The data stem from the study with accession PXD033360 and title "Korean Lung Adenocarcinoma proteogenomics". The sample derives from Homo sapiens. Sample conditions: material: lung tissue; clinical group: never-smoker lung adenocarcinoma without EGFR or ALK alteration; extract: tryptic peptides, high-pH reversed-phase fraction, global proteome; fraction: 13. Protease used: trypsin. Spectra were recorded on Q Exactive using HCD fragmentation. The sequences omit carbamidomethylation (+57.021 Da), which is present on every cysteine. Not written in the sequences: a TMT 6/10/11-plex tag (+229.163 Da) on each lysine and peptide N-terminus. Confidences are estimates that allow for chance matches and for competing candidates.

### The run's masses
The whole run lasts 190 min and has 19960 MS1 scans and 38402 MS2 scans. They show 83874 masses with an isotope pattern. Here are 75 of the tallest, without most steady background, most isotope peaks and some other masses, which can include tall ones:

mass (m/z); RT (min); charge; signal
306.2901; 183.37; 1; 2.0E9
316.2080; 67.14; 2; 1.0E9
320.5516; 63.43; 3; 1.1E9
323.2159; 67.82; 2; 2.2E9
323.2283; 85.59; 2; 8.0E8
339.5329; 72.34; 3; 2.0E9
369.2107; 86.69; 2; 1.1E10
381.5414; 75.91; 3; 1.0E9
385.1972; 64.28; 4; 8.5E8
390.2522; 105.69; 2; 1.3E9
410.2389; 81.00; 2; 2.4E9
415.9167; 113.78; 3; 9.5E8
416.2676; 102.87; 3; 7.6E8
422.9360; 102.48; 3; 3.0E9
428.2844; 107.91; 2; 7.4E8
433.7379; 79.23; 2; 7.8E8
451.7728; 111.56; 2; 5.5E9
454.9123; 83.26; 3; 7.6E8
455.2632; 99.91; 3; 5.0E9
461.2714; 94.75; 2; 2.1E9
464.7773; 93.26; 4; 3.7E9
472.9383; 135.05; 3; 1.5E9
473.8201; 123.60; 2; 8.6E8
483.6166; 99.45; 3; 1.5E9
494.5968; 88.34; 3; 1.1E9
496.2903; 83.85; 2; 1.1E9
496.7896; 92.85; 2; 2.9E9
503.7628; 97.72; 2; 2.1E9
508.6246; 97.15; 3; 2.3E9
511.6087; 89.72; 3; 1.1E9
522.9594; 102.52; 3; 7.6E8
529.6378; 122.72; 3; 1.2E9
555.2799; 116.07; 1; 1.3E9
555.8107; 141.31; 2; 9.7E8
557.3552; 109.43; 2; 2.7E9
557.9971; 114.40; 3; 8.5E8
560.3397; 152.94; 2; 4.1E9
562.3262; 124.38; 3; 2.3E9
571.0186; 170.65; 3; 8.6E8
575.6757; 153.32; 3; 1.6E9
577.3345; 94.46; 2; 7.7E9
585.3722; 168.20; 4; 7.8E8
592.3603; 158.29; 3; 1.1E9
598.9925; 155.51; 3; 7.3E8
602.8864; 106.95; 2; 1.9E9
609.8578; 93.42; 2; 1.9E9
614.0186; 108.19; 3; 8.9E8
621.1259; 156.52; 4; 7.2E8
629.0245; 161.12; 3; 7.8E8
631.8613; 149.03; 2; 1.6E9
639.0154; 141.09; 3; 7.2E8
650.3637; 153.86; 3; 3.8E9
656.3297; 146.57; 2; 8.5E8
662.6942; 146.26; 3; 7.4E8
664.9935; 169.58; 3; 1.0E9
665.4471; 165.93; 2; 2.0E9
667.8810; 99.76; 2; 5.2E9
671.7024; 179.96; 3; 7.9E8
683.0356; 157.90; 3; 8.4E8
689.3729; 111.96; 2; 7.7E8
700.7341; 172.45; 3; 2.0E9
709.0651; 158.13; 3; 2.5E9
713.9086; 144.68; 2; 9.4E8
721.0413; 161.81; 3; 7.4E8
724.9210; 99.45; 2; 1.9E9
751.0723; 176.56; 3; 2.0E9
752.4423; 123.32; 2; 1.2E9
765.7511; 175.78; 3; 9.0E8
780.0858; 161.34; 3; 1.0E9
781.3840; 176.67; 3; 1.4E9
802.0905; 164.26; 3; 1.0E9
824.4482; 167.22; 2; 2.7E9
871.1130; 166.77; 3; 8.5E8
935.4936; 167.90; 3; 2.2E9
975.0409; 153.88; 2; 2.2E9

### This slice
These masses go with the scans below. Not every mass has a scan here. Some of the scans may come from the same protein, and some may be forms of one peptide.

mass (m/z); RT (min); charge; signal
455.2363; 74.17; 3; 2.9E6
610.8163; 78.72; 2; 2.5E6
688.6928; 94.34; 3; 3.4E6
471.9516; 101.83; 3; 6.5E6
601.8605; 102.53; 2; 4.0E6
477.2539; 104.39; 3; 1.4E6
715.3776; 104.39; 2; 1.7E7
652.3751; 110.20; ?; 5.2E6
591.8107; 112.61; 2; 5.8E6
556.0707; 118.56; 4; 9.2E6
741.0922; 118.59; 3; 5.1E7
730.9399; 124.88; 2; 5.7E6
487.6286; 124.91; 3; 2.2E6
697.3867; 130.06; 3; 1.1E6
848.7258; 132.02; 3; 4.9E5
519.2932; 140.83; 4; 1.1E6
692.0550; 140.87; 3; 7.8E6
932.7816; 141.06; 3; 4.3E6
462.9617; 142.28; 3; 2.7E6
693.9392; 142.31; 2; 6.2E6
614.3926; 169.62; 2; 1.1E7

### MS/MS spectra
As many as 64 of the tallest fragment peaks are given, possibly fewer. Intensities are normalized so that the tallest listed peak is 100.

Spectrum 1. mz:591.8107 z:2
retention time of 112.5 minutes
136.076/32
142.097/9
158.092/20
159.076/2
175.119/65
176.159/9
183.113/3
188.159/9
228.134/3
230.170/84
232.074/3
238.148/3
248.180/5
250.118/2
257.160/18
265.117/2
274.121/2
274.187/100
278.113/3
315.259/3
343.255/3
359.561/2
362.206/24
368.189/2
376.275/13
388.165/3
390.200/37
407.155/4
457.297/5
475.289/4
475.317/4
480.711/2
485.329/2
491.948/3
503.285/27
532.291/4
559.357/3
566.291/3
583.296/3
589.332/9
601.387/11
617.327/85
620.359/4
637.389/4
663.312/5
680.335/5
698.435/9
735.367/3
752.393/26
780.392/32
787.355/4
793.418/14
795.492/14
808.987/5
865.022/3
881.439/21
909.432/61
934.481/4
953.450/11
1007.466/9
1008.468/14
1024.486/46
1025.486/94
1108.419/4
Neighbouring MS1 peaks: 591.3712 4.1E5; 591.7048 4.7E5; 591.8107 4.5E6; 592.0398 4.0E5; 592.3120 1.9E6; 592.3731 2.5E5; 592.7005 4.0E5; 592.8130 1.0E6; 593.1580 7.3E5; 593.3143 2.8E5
Suggested sequence: CLNYEVR
Confidence in the match: high
Fragment matches: 175.119 y(1), 274.187 y(2), 566.291 y(4), 680.335 y(5), 793.418 y(6), 390.200 b(1), 503.285 b(2), 617.327 b(3), 780.392 b(4), 909.432 b(5), 158.092 y(1)-NH3, 257.160 y(2)-NH3, 663.312 y(5)-NH3, 362.206 a(1), 475.289 a(2), 589.332 a(3), 752.393 a(4), 881.439 a(5), 583.296 precursor-NH3^2+, 228.134 internal LN, 250.118 internal NY-CO, 278.113 internal NY, 407.155 internal NYE, 136.076 immonium Y, 230.170 tag ion

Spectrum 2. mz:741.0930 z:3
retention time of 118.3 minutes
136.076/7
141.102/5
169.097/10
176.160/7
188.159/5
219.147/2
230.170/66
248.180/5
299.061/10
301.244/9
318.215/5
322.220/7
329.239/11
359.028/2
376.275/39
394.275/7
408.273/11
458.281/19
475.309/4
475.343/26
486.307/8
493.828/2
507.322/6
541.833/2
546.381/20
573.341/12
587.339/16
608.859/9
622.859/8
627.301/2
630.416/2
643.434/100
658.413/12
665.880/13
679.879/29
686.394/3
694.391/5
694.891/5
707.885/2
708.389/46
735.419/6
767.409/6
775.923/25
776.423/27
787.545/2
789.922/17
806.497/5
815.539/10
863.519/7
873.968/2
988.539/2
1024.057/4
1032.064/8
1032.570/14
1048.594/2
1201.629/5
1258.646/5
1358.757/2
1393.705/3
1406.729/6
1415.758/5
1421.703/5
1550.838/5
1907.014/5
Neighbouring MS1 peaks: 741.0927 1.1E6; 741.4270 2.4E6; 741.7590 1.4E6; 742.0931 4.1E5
Suggested sequence: VEKPTCANGYPAVK
Confidence in the match: high
Fragment matches: 376.275 y(1), 475.343 y(2), 546.381 y(3), 643.434 y(4), 322.220 y(4)^2+, 806.497 y(5), 863.519 y(6), 1048.594 y(8), 1406.729 y(11), 329.239 b(1), 458.281 b(2), 815.539 b(3), 408.273 b(3)^2+, 507.322 b(5)^2+, 587.339 b(6)^2+, 622.859 b(7)^2+, 1358.757 b(8), 679.879 b(8)^2+, 708.389 b(9)^2+, 789.922 b(10)^2+, 873.968 b(12)^2+, 301.244 a(1), 787.545 a(3), 735.419 precursor-NH3^3+, 141.102 internal PA-CO, 169.097 internal PA, 136.076 immonium Y, 230.170 tag ion

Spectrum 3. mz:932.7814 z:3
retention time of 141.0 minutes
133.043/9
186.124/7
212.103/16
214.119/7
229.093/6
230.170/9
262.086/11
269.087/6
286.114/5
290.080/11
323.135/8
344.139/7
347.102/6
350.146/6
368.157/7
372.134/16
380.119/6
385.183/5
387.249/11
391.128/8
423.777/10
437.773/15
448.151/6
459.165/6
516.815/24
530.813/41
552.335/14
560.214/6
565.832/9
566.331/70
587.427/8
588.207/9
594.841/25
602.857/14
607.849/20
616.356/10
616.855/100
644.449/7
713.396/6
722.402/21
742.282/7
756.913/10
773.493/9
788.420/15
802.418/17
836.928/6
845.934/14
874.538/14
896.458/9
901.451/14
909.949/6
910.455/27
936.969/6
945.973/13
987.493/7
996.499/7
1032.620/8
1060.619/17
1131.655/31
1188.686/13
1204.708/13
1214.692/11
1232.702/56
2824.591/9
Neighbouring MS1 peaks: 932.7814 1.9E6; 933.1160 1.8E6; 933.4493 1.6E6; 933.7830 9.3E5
Suggested sequence: KGETWATPNCSEATCEGNNVI
Confidence in the match: high
Fragment matches: 587.427 b(1), 644.449 b(2), 773.493 b(3), 387.249 b(3)^2+, 874.538 b(4), 437.773 b(4)^2+, 1060.619 b(5), 530.813 b(5)^2+, 1131.655 b(6), 566.331 b(6)^2+, 1232.702 b(7), 616.855 b(7)^2+, 722.402 b(9)^2+, 802.418 b(10)^2+, 845.934 b(11)^2+, 910.455 b(12)^2+, 945.973 b(13)^2+, 996.499 b(14)^2+, 1214.692 b(7)-H2O, 607.849 b(7)-H2O^2+, 713.396 b(9)-H2O^2+, 836.928 b(11)-H2O^2+, 901.451 b(12)-H2O^2+, 936.969 b(13)-H2O^2+, 987.493 b(14)-H2O^2+, 1032.620 a(5), 1204.708 a(7), 186.124 internal NV-CO, 212.103 internal PN, 214.119 internal NV, 229.093 internal NN, 262.086 internal TC, 286.114 internal GNN, 290.080 internal CE, 347.102 internal CEG, 372.134 internal PNC, 385.183 internal GNNV, 391.128 internal TCE, 448.151 internal CSEA, 459.165 internal PNCS, 588.207 internal PNCSE, 133.043 immonium C(cam), 230.170 tag ion

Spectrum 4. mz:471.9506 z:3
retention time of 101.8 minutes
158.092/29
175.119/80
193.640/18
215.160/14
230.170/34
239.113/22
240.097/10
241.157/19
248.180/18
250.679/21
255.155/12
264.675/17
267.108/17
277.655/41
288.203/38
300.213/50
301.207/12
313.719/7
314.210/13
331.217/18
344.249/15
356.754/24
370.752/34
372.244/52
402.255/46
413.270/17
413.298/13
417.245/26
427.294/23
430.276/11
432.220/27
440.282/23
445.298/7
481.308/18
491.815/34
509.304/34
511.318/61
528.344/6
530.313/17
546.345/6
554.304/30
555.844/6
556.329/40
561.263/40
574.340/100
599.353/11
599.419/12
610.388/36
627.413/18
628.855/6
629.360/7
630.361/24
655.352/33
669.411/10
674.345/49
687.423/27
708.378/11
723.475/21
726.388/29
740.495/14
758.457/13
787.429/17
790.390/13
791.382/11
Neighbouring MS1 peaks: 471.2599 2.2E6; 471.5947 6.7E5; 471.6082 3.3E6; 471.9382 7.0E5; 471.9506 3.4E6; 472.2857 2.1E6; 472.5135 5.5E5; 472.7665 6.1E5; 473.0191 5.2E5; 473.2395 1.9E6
Suggested sequence: RAAVLLEQER
Confidence in the match: high
Fragment matches: 175.119 y(1), 432.220 y(3), 561.263 y(4), 674.345 y(5), 787.429 y(6), 193.640 b(1)^2+, 528.344 b(3), 264.675 b(3)^2+, 627.413 b(4), 314.210 b(4)^2+, 740.495 b(5), 370.752 b(5)^2+, 427.294 b(6)^2+, 491.815 b(7)^2+, 555.844 b(8)^2+, 158.092 y(1)-NH3, 440.282 b(2)-NH3, 511.318 b(3)-NH3, 610.388 b(4)-NH3, 723.475 b(5)-NH3, 599.419 a(4), 230.170 tag ion

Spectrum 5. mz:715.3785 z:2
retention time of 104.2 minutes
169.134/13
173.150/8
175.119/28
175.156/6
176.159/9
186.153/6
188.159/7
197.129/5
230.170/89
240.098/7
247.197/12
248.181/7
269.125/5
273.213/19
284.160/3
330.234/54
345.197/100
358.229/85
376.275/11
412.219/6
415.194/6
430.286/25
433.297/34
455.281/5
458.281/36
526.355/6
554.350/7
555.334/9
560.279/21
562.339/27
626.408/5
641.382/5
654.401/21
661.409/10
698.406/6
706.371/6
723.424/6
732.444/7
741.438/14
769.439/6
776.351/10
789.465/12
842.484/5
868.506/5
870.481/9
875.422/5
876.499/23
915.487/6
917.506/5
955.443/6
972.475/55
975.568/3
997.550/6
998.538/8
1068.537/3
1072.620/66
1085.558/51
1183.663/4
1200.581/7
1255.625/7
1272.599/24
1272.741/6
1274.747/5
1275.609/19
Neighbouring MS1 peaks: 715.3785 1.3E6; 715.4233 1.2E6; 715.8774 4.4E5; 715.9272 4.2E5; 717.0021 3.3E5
Suggested sequence: DLPVSEQQER
Confidence in the match: high
Fragment matches: 175.119 y(1), 560.279 y(4), 776.351 y(6), 875.422 y(7), 972.475 y(8), 1085.558 y(9), 345.197 b(1), 458.281 b(2), 555.334 b(3), 654.401 b(4), 741.438 b(5), 870.481 b(6), 998.538 b(7), 415.194 y(3)-NH3, 955.443 y(8)-NH3, 1068.537 y(9)-NH3, 723.424 b(5)-H2O, 430.286 a(2), 626.408 a(4), 842.484 a(6), 706.371 precursor-H2O^2+, 284.160 internal PVS, 230.170 tag ion
Further peaks fit a co-eluting peptide: QPVSGAVEGK, charge 2, m/z 715.42; its peaks: 376.275 y(1), 433.297 y(2), 455.281 b(2), 554.350 b(3), 562.339 y(3), 641.382 b(4), 661.409 y(4), 698.406 b(5), 732.444 y(5), 769.439 b(6), 789.465 y(6), 868.506 b(7), 876.499 y(7), 975.568 y(8), 997.550 b(8), 1072.620 y(9)

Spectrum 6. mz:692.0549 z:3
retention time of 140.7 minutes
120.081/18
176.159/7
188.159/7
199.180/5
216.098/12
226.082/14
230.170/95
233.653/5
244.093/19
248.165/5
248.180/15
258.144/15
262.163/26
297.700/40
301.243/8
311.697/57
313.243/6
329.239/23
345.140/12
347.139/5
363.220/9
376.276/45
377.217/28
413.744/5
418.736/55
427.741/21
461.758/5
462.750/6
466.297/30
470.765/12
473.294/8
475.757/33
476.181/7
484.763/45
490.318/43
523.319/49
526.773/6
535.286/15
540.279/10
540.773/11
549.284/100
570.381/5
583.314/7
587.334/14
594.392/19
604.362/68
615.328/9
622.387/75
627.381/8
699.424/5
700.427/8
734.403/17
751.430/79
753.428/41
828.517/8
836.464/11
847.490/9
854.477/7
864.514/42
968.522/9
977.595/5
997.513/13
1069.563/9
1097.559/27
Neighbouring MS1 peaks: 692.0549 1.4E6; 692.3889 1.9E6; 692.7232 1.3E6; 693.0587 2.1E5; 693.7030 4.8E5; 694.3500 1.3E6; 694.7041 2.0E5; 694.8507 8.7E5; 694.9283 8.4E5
Suggested sequence: VHGVMTNEIIFNNK
Confidence in the match: high
Fragment matches: 376.276 y(1), 490.318 y(2), 604.362 y(3), 751.430 y(4), 864.514 y(5), 977.595 y(6), 329.239 b(1), 466.297 b(2), 233.653 b(2)^2+, 523.319 b(3), 262.163 b(3)^2+, 622.387 b(4), 311.697 b(4)^2+, 753.428 b(5), 377.217 b(5)^2+, 854.477 b(6), 427.741 b(6)^2+, 968.522 b(7), 484.763 b(7)^2+, 1097.559 b(8), 549.284 b(8)^2+, 473.294 y(2)-NH3, 587.334 y(3)-NH3, 734.403 y(4)-NH3, 847.490 y(5)-NH3, 836.464 b(6)-H2O, 418.736 b(6)-H2O^2+, 475.757 b(7)-H2O^2+, 540.279 b(8)-H2O^2+, 540.773 b(8)-NH3^2+, 301.243 a(1), 594.392 a(4), 1069.563 a(8), 216.098 internal TN, 226.082 internal NE-H2O, 244.093 internal NE, 345.140 internal TNE, 347.139 internal MTN, 476.181 internal MTNE, 120.081 immonium F, 230.170 tag ion

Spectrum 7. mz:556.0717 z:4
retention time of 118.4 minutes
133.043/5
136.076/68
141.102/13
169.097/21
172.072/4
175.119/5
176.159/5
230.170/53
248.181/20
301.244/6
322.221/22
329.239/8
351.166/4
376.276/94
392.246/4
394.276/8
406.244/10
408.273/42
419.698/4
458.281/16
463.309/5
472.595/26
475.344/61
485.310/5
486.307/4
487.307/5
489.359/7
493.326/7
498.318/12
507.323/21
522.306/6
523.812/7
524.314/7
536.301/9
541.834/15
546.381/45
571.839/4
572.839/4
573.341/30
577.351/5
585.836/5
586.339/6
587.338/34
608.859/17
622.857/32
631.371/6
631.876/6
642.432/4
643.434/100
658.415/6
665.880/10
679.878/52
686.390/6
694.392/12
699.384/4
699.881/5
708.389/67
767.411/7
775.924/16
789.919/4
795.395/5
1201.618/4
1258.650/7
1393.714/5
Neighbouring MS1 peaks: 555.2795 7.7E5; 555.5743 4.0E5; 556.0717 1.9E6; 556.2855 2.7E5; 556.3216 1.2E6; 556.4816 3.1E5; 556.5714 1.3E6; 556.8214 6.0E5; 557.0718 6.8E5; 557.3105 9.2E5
The same neutral mass as scan 2, in a different charge state and at about the same time. Recurring here: that scan's b(8)^2+, b(9)^2+, b(10)^2+, y(1), y(2), y(3), y(4) and y(4)^2+.
Suggested sequence: VEKPTCANGYPAVK
Confidence in the match: high
Fragment matches: 376.276 y(1), 475.344 y(2), 546.381 y(3), 643.434 y(4), 322.221 y(4)^2+, 329.239 b(1), 458.281 b(2), 408.273 b(3)^2+, 507.323 b(5)^2+, 587.338 b(6)^2+, 622.857 b(7)^2+, 679.878 b(8)^2+, 708.389 b(9)^2+, 789.919 b(10)^2+, 498.318 b(5)-H2O^2+, 699.384 b(9)-H2O^2+, 699.881 b(9)-NH3^2+, 301.244 a(1), 141.102 internal PA-CO, 169.097 internal PA, 172.072 internal NG, 487.307 internal EK, 133.043 immonium C(cam), 136.076 immonium Y, 230.170 tag ion

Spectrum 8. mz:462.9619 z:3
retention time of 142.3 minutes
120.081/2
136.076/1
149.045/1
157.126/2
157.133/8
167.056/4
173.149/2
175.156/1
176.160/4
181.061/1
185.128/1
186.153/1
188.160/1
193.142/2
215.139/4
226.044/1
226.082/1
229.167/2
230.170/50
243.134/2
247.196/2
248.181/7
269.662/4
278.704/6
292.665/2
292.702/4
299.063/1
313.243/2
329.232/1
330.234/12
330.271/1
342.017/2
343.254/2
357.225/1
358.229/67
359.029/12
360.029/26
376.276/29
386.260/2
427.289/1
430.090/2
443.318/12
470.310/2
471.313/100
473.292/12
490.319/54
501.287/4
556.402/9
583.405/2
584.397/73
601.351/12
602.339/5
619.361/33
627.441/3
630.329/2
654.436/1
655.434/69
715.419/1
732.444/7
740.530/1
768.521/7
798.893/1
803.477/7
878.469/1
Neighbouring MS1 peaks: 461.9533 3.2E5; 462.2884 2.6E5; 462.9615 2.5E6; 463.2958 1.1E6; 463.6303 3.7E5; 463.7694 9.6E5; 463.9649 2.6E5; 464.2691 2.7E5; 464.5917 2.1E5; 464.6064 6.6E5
Suggested sequence: QLIALENK
Confidence in the match: high
Fragment matches: 376.276 y(1), 490.319 y(2), 619.361 y(3), 732.444 y(4), 803.477 y(5), 358.229 b(1), 471.313 b(2), 584.397 b(3), 655.434 b(4), 768.521 b(5), 473.292 y(2)-NH3, 601.351 y(3)-H2O, 602.339 y(3)-NH3, 715.419 y(4)-NH3, 330.234 a(1), 443.318 a(2), 556.402 a(3), 627.441 a(4), 157.133 internal IA-CO, 185.128 internal IA, 215.139 internal LE-CO, 243.134 internal LE, 230.170 tag ion

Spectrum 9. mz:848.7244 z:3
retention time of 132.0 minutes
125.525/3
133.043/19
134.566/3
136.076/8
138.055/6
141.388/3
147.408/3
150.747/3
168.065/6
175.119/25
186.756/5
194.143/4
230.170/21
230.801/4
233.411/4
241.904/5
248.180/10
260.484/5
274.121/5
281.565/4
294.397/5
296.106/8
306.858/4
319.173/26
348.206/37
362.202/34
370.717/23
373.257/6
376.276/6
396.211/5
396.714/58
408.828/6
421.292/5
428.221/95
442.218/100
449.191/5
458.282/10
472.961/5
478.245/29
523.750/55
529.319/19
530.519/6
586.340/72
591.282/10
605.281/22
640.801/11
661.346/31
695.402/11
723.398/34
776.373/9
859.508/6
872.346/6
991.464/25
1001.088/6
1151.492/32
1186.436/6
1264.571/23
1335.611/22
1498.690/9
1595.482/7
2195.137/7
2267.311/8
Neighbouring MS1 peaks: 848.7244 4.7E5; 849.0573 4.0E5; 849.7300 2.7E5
Suggested sequence: DLAGHCYYALCSQDCQVVR
Confidence in the match: high
Fragment matches: 175.119 y(1), 373.257 y(3), 661.346 y(5), 776.373 y(6), 991.464 y(8), 1151.492 y(9), 1264.571 y(10), 1335.611 y(11), 1498.690 y(12), 458.282 b(2), 529.319 b(3), 586.340 b(4), 723.398 b(5), 362.202 b(5)^2+, 442.218 b(6)^2+, 523.750 b(7)^2+, 605.281 b(8)^2+, 640.801 b(9)^2+, 695.402 a(5), 274.121 internal LC, 133.043 immonium C(cam), 136.076 immonium Y, 230.170 tag ion

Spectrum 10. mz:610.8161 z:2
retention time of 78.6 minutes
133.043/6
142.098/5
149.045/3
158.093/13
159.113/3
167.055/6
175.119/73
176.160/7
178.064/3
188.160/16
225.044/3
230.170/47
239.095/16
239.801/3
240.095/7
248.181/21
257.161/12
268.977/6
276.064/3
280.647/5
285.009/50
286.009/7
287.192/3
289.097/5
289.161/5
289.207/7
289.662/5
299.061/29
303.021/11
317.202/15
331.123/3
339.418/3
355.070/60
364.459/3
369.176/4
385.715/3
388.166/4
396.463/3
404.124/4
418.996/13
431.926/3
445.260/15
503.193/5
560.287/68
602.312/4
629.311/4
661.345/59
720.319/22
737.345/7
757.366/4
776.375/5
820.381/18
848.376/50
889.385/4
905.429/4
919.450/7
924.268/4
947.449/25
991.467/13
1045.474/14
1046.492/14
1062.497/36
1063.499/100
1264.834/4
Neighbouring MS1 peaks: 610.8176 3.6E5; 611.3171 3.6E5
Against scan 9, this peptide measures about 1323.53 Da lighter. Recurring here: scan 9's y(1), y(5) and y(6).
Suggested sequence: SQDCQVVR
Confidence in the match: high
Fragment matches: 175.119 y(1), 661.345 y(5), 776.375 y(6), 317.202 b(1), 445.260 b(2), 560.287 b(3), 720.319 b(4), 848.376 b(5), 947.449 b(6), 158.093 y(1)-NH3, 257.161 y(2)-NH3, 289.207 a(1), 820.381 a(5), 919.450 a(6), 388.166 internal CQV, 404.124 internal QDC, 503.193 internal DCQV, 133.043 immonium C(cam), 230.170 tag ion

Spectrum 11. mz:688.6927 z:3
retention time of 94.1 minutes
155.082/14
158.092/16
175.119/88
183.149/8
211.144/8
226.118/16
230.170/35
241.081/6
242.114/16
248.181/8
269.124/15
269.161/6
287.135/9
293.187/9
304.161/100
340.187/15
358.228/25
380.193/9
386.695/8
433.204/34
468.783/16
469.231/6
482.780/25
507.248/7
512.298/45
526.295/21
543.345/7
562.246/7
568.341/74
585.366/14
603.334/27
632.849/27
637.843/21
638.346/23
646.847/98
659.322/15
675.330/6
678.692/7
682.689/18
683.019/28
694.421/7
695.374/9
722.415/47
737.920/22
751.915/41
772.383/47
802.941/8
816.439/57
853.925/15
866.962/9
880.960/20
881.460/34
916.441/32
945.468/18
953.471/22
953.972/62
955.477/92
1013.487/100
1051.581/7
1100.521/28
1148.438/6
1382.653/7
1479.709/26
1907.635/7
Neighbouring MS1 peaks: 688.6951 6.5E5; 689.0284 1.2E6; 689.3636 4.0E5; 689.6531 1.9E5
Suggested sequence: QARPGPQSPGSPLEEER
Confidence in the match: high
Fragment matches: 175.119 y(1), 304.161 y(2), 433.204 y(3), 562.246 y(4), 675.330 y(5), 772.383 y(6), 386.695 y(6)^2+, 916.441 y(8), 1013.487 y(9), 507.248 y(9)^2+, 1100.521 y(10), 1382.653 y(13), 1479.709 y(14), 853.925 y(16)^2+, 358.228 b(1), 585.366 b(3), 293.187 b(3)^2+, 482.780 b(7)^2+, 1051.581 b(8), 526.295 b(8)^2+, 603.334 b(10)^2+, 646.847 b(11)^2+, 695.374 b(12)^2+, 751.915 b(13)^2+, 816.439 b(14)^2+, 880.960 b(15)^2+, 158.092 y(1)-NH3, 287.135 y(2)-NH3, 568.341 b(3)-NH3, 722.415 b(5)-NH3, 637.843 b(11)-H2O^2+, 682.689 precursor-H2O^3+, 683.019 precursor-NH3^3+, 155.082 internal PG, 183.149 internal PL-CO, 211.144 internal PL, 226.118 internal PQ, 242.114 internal SPG, 340.187 internal PLE, 380.193 internal PGPQ, 469.231 internal PLEE, 230.170 tag ion, 638.346 b(11)-H2O^2+ 13C, 881.460 b(15)^2+ 13C

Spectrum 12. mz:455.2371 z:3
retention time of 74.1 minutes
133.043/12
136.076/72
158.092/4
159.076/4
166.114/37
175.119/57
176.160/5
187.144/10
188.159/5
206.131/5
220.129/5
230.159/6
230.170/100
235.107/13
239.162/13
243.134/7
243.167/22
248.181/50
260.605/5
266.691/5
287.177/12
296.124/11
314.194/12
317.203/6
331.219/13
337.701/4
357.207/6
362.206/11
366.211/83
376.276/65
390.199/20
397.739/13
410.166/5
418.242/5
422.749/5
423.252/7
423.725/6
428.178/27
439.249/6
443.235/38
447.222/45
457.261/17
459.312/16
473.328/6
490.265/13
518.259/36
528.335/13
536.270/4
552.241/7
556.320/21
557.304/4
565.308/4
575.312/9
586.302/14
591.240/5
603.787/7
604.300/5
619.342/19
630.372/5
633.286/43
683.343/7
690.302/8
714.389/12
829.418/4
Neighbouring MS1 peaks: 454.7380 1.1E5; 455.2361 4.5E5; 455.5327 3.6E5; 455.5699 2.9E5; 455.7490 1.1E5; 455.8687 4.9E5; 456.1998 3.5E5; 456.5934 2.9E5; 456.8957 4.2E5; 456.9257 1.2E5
Suggested sequence: CGAN[Deamidated]GTIERR
Confidence in the match: high
Fragment matches: 175.119 y(1), 331.219 y(2), 166.114 y(2)^2+, 287.177 y(4)^2+, 337.701 y(5)^2+, 366.211 y(6)^2+, 423.725 y(7)^2+, 390.199 b(1), 447.222 b(2), 518.259 b(3), 633.286 b(4), 690.302 b(5), 158.092 y(1)-NH3, 314.194 y(2)-NH3, 443.235 y(3)-NH3, 556.320 y(4)-NH3, 714.389 y(6)-NH3, 357.207 y(6)-H2O^2+, 829.418 y(7)-NH3, 362.206 a(1), 490.265 a(3), 159.076 internal GT, 243.134 internal IE, 133.043 immonium C(cam), 230.170 tag ion

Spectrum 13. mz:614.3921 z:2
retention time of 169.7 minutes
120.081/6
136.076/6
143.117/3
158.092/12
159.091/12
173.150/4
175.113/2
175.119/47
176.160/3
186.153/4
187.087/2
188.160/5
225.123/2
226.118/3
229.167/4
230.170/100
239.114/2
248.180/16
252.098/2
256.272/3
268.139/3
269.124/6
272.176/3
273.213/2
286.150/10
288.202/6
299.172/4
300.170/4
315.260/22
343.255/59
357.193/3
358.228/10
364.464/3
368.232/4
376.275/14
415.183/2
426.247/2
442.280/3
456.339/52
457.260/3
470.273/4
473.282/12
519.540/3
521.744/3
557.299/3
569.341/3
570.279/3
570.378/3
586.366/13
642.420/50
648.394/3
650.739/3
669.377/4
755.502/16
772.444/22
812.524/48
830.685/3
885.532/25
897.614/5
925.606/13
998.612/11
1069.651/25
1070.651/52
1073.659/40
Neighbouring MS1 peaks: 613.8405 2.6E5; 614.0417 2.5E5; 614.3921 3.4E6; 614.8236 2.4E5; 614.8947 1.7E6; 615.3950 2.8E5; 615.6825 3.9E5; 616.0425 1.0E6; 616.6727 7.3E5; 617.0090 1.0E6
Suggested sequence: LLWIGLQR
Confidence in the match: high
Fragment matches: 175.119 y(1), 473.282 y(4), 586.366 y(5), 772.444 y(6), 885.532 y(7), 343.255 b(1), 456.339 b(2), 642.420 b(3), 755.502 b(4), 812.524 b(5), 925.606 b(6), 158.092 y(1)-NH3, 286.150 y(2)-NH3, 569.341 y(5)-NH3, 315.260 a(1), 897.614 a(6), 272.176 internal LW-CO, 299.172 internal GLQ, 300.170 internal LW, 357.193 internal WIG, 159.091 immonium W, 230.170 tag ion

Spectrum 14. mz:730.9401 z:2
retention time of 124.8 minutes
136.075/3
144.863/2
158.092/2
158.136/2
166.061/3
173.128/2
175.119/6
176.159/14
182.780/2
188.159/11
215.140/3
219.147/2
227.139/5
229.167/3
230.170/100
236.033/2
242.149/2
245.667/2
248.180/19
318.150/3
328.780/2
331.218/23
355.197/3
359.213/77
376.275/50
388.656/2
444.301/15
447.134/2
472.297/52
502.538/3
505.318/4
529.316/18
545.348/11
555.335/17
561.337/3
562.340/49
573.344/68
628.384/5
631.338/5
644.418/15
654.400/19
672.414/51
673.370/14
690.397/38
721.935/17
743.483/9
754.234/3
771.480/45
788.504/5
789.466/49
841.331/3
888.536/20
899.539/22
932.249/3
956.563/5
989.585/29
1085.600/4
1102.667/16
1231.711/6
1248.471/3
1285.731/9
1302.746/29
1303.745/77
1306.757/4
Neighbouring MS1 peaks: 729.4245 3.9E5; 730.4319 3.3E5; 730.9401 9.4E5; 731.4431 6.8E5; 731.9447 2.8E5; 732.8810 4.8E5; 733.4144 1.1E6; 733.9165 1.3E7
Suggested sequence: ELTVVQGEK
Confidence in the match: high
Fragment matches: 376.275 y(1), 505.318 y(2), 562.340 y(3), 690.397 y(4), 789.466 y(5), 888.536 y(6), 989.585 y(7), 1102.667 y(8), 359.213 b(1), 472.297 b(2), 573.344 b(3), 672.414 b(4), 771.480 b(5), 899.539 b(6), 956.563 b(7), 1085.600 b(8), 673.370 y(4)-NH3, 555.335 b(3)-H2O, 654.400 b(4)-H2O, 331.218 a(1), 444.301 a(2), 545.348 a(3), 644.418 a(4), 743.483 a(5), 721.935 precursor-H2O^2+, 215.140 internal LT, 230.170 tag ion

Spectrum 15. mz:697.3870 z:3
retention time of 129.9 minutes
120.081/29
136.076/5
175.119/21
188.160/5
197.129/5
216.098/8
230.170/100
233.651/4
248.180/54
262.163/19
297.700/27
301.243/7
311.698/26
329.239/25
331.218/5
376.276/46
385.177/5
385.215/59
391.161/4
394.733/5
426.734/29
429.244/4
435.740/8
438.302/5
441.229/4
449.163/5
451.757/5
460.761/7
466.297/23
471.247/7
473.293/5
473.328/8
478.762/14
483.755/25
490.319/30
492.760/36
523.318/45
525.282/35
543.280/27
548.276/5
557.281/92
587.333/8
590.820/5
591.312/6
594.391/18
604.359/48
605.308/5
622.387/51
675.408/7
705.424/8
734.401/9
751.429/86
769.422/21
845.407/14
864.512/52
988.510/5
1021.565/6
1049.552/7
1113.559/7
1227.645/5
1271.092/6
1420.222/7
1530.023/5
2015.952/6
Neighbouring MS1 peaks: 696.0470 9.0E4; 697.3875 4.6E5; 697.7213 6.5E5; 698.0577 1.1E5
Compared with scan 6, the neutral mass is about 16.00 Da heavier. Recurring here: scan 6's b(3)^2+, b(4), b(4)^2+, y(1), y(2), y(3), y(4) and y(5). Shifted by that mass, divided by the ion's charge: scan 6's b(5) to 769.422, b(5)^2+ to 385.215, b(6)^2+ to 435.740, b(7)^2+ to 492.760, b(8) to 1113.559.
Suggested sequence: VHGVM[Oxidation]TNEIIFNNK
Confidence in the match: high
Fragment matches: 376.276 y(1), 490.319 y(2), 604.359 y(3), 751.429 y(4), 864.512 y(5), 329.239 b(1), 466.297 b(2), 233.651 b(2)^2+, 523.318 b(3), 262.163 b(3)^2+, 622.387 b(4), 311.698 b(4)^2+, 769.422 b(5), 385.215 b(5)^2+, 435.740 b(6)^2+, 492.760 b(7)^2+, 1113.559 b(8), 557.281 b(8)^2+, 473.293 y(2)-NH3, 587.333 y(3)-NH3, 734.401 y(4)-NH3, 705.424 b(5)-CH4SO, 426.734 b(6)-H2O^2+, 483.755 b(7)-H2O^2+, 1049.552 b(8)-CH4SO, 548.276 b(8)-H2O^2+, 605.308 b(9)-NH3^2+, 301.243 a(1), 438.302 a(2), 594.391 a(4), 216.098 internal TN, 120.081 immonium F, 230.170 tag ion

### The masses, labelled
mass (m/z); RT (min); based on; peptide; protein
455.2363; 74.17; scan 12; CGAN[Deamidated]GTIERR; MUC5AC
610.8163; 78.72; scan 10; SQDCQVVR; MUC5AC
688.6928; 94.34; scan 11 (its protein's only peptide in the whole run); QARPGPQSPGSPLEEER; NCF1B (or a close relative) (rests on one peptide)
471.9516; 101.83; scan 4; RAAVLLEQER; SF3B2
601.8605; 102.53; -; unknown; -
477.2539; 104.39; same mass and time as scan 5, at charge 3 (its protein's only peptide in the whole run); DLPVSEQQER; PSMD13 (rests on one peptide)
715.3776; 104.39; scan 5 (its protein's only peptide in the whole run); DLPVSEQQER; PSMD13 (rests on one peptide)
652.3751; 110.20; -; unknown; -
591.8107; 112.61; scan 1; CLNYEVR; MUC5AC
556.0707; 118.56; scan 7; VEKPTCANGYPAVK; MUC5AC
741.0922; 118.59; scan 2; VEKPTCANGYPAVK; MUC5AC
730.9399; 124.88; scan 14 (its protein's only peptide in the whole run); ELTVVQGEK; EPS8L3 (rests on one peptide)
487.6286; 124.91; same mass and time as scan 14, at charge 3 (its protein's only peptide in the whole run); ELTVVQGEK; EPS8L3 (rests on one peptide)
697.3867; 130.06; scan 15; VHGVM[Oxidation]TNEIIFNNK; MUC5AC
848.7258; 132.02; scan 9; DLAGHCYYALCSQDCQVVR; MUC5AC
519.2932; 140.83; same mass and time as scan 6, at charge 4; VHGVMTNEIIFNNK; MUC5AC
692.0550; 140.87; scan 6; VHGVMTNEIIFNNK; MUC5AC
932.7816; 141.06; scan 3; KGETWATPNCSEATCEGNNVI; MUC5AC
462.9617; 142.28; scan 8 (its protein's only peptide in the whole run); QLIALENK; TAOK3 (rests on one peptide)
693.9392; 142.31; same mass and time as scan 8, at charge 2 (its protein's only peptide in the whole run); QLIALENK; TAOK3 (rests on one peptide)
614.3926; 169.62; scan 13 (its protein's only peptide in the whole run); LLWIGLQR; CD248 (rests on one peptide)

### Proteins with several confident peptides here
- Scans 1, 2, 3, 6, 7, 9, 10, 12 and 15: 7 peptides of Mucin-5AC (MUC5AC, P98088). These scans cover residues 1305-1314, 1831-1837, 4802-4820, 4861-4881, 4891-4904 and 4995-5008 of its 5654 residues.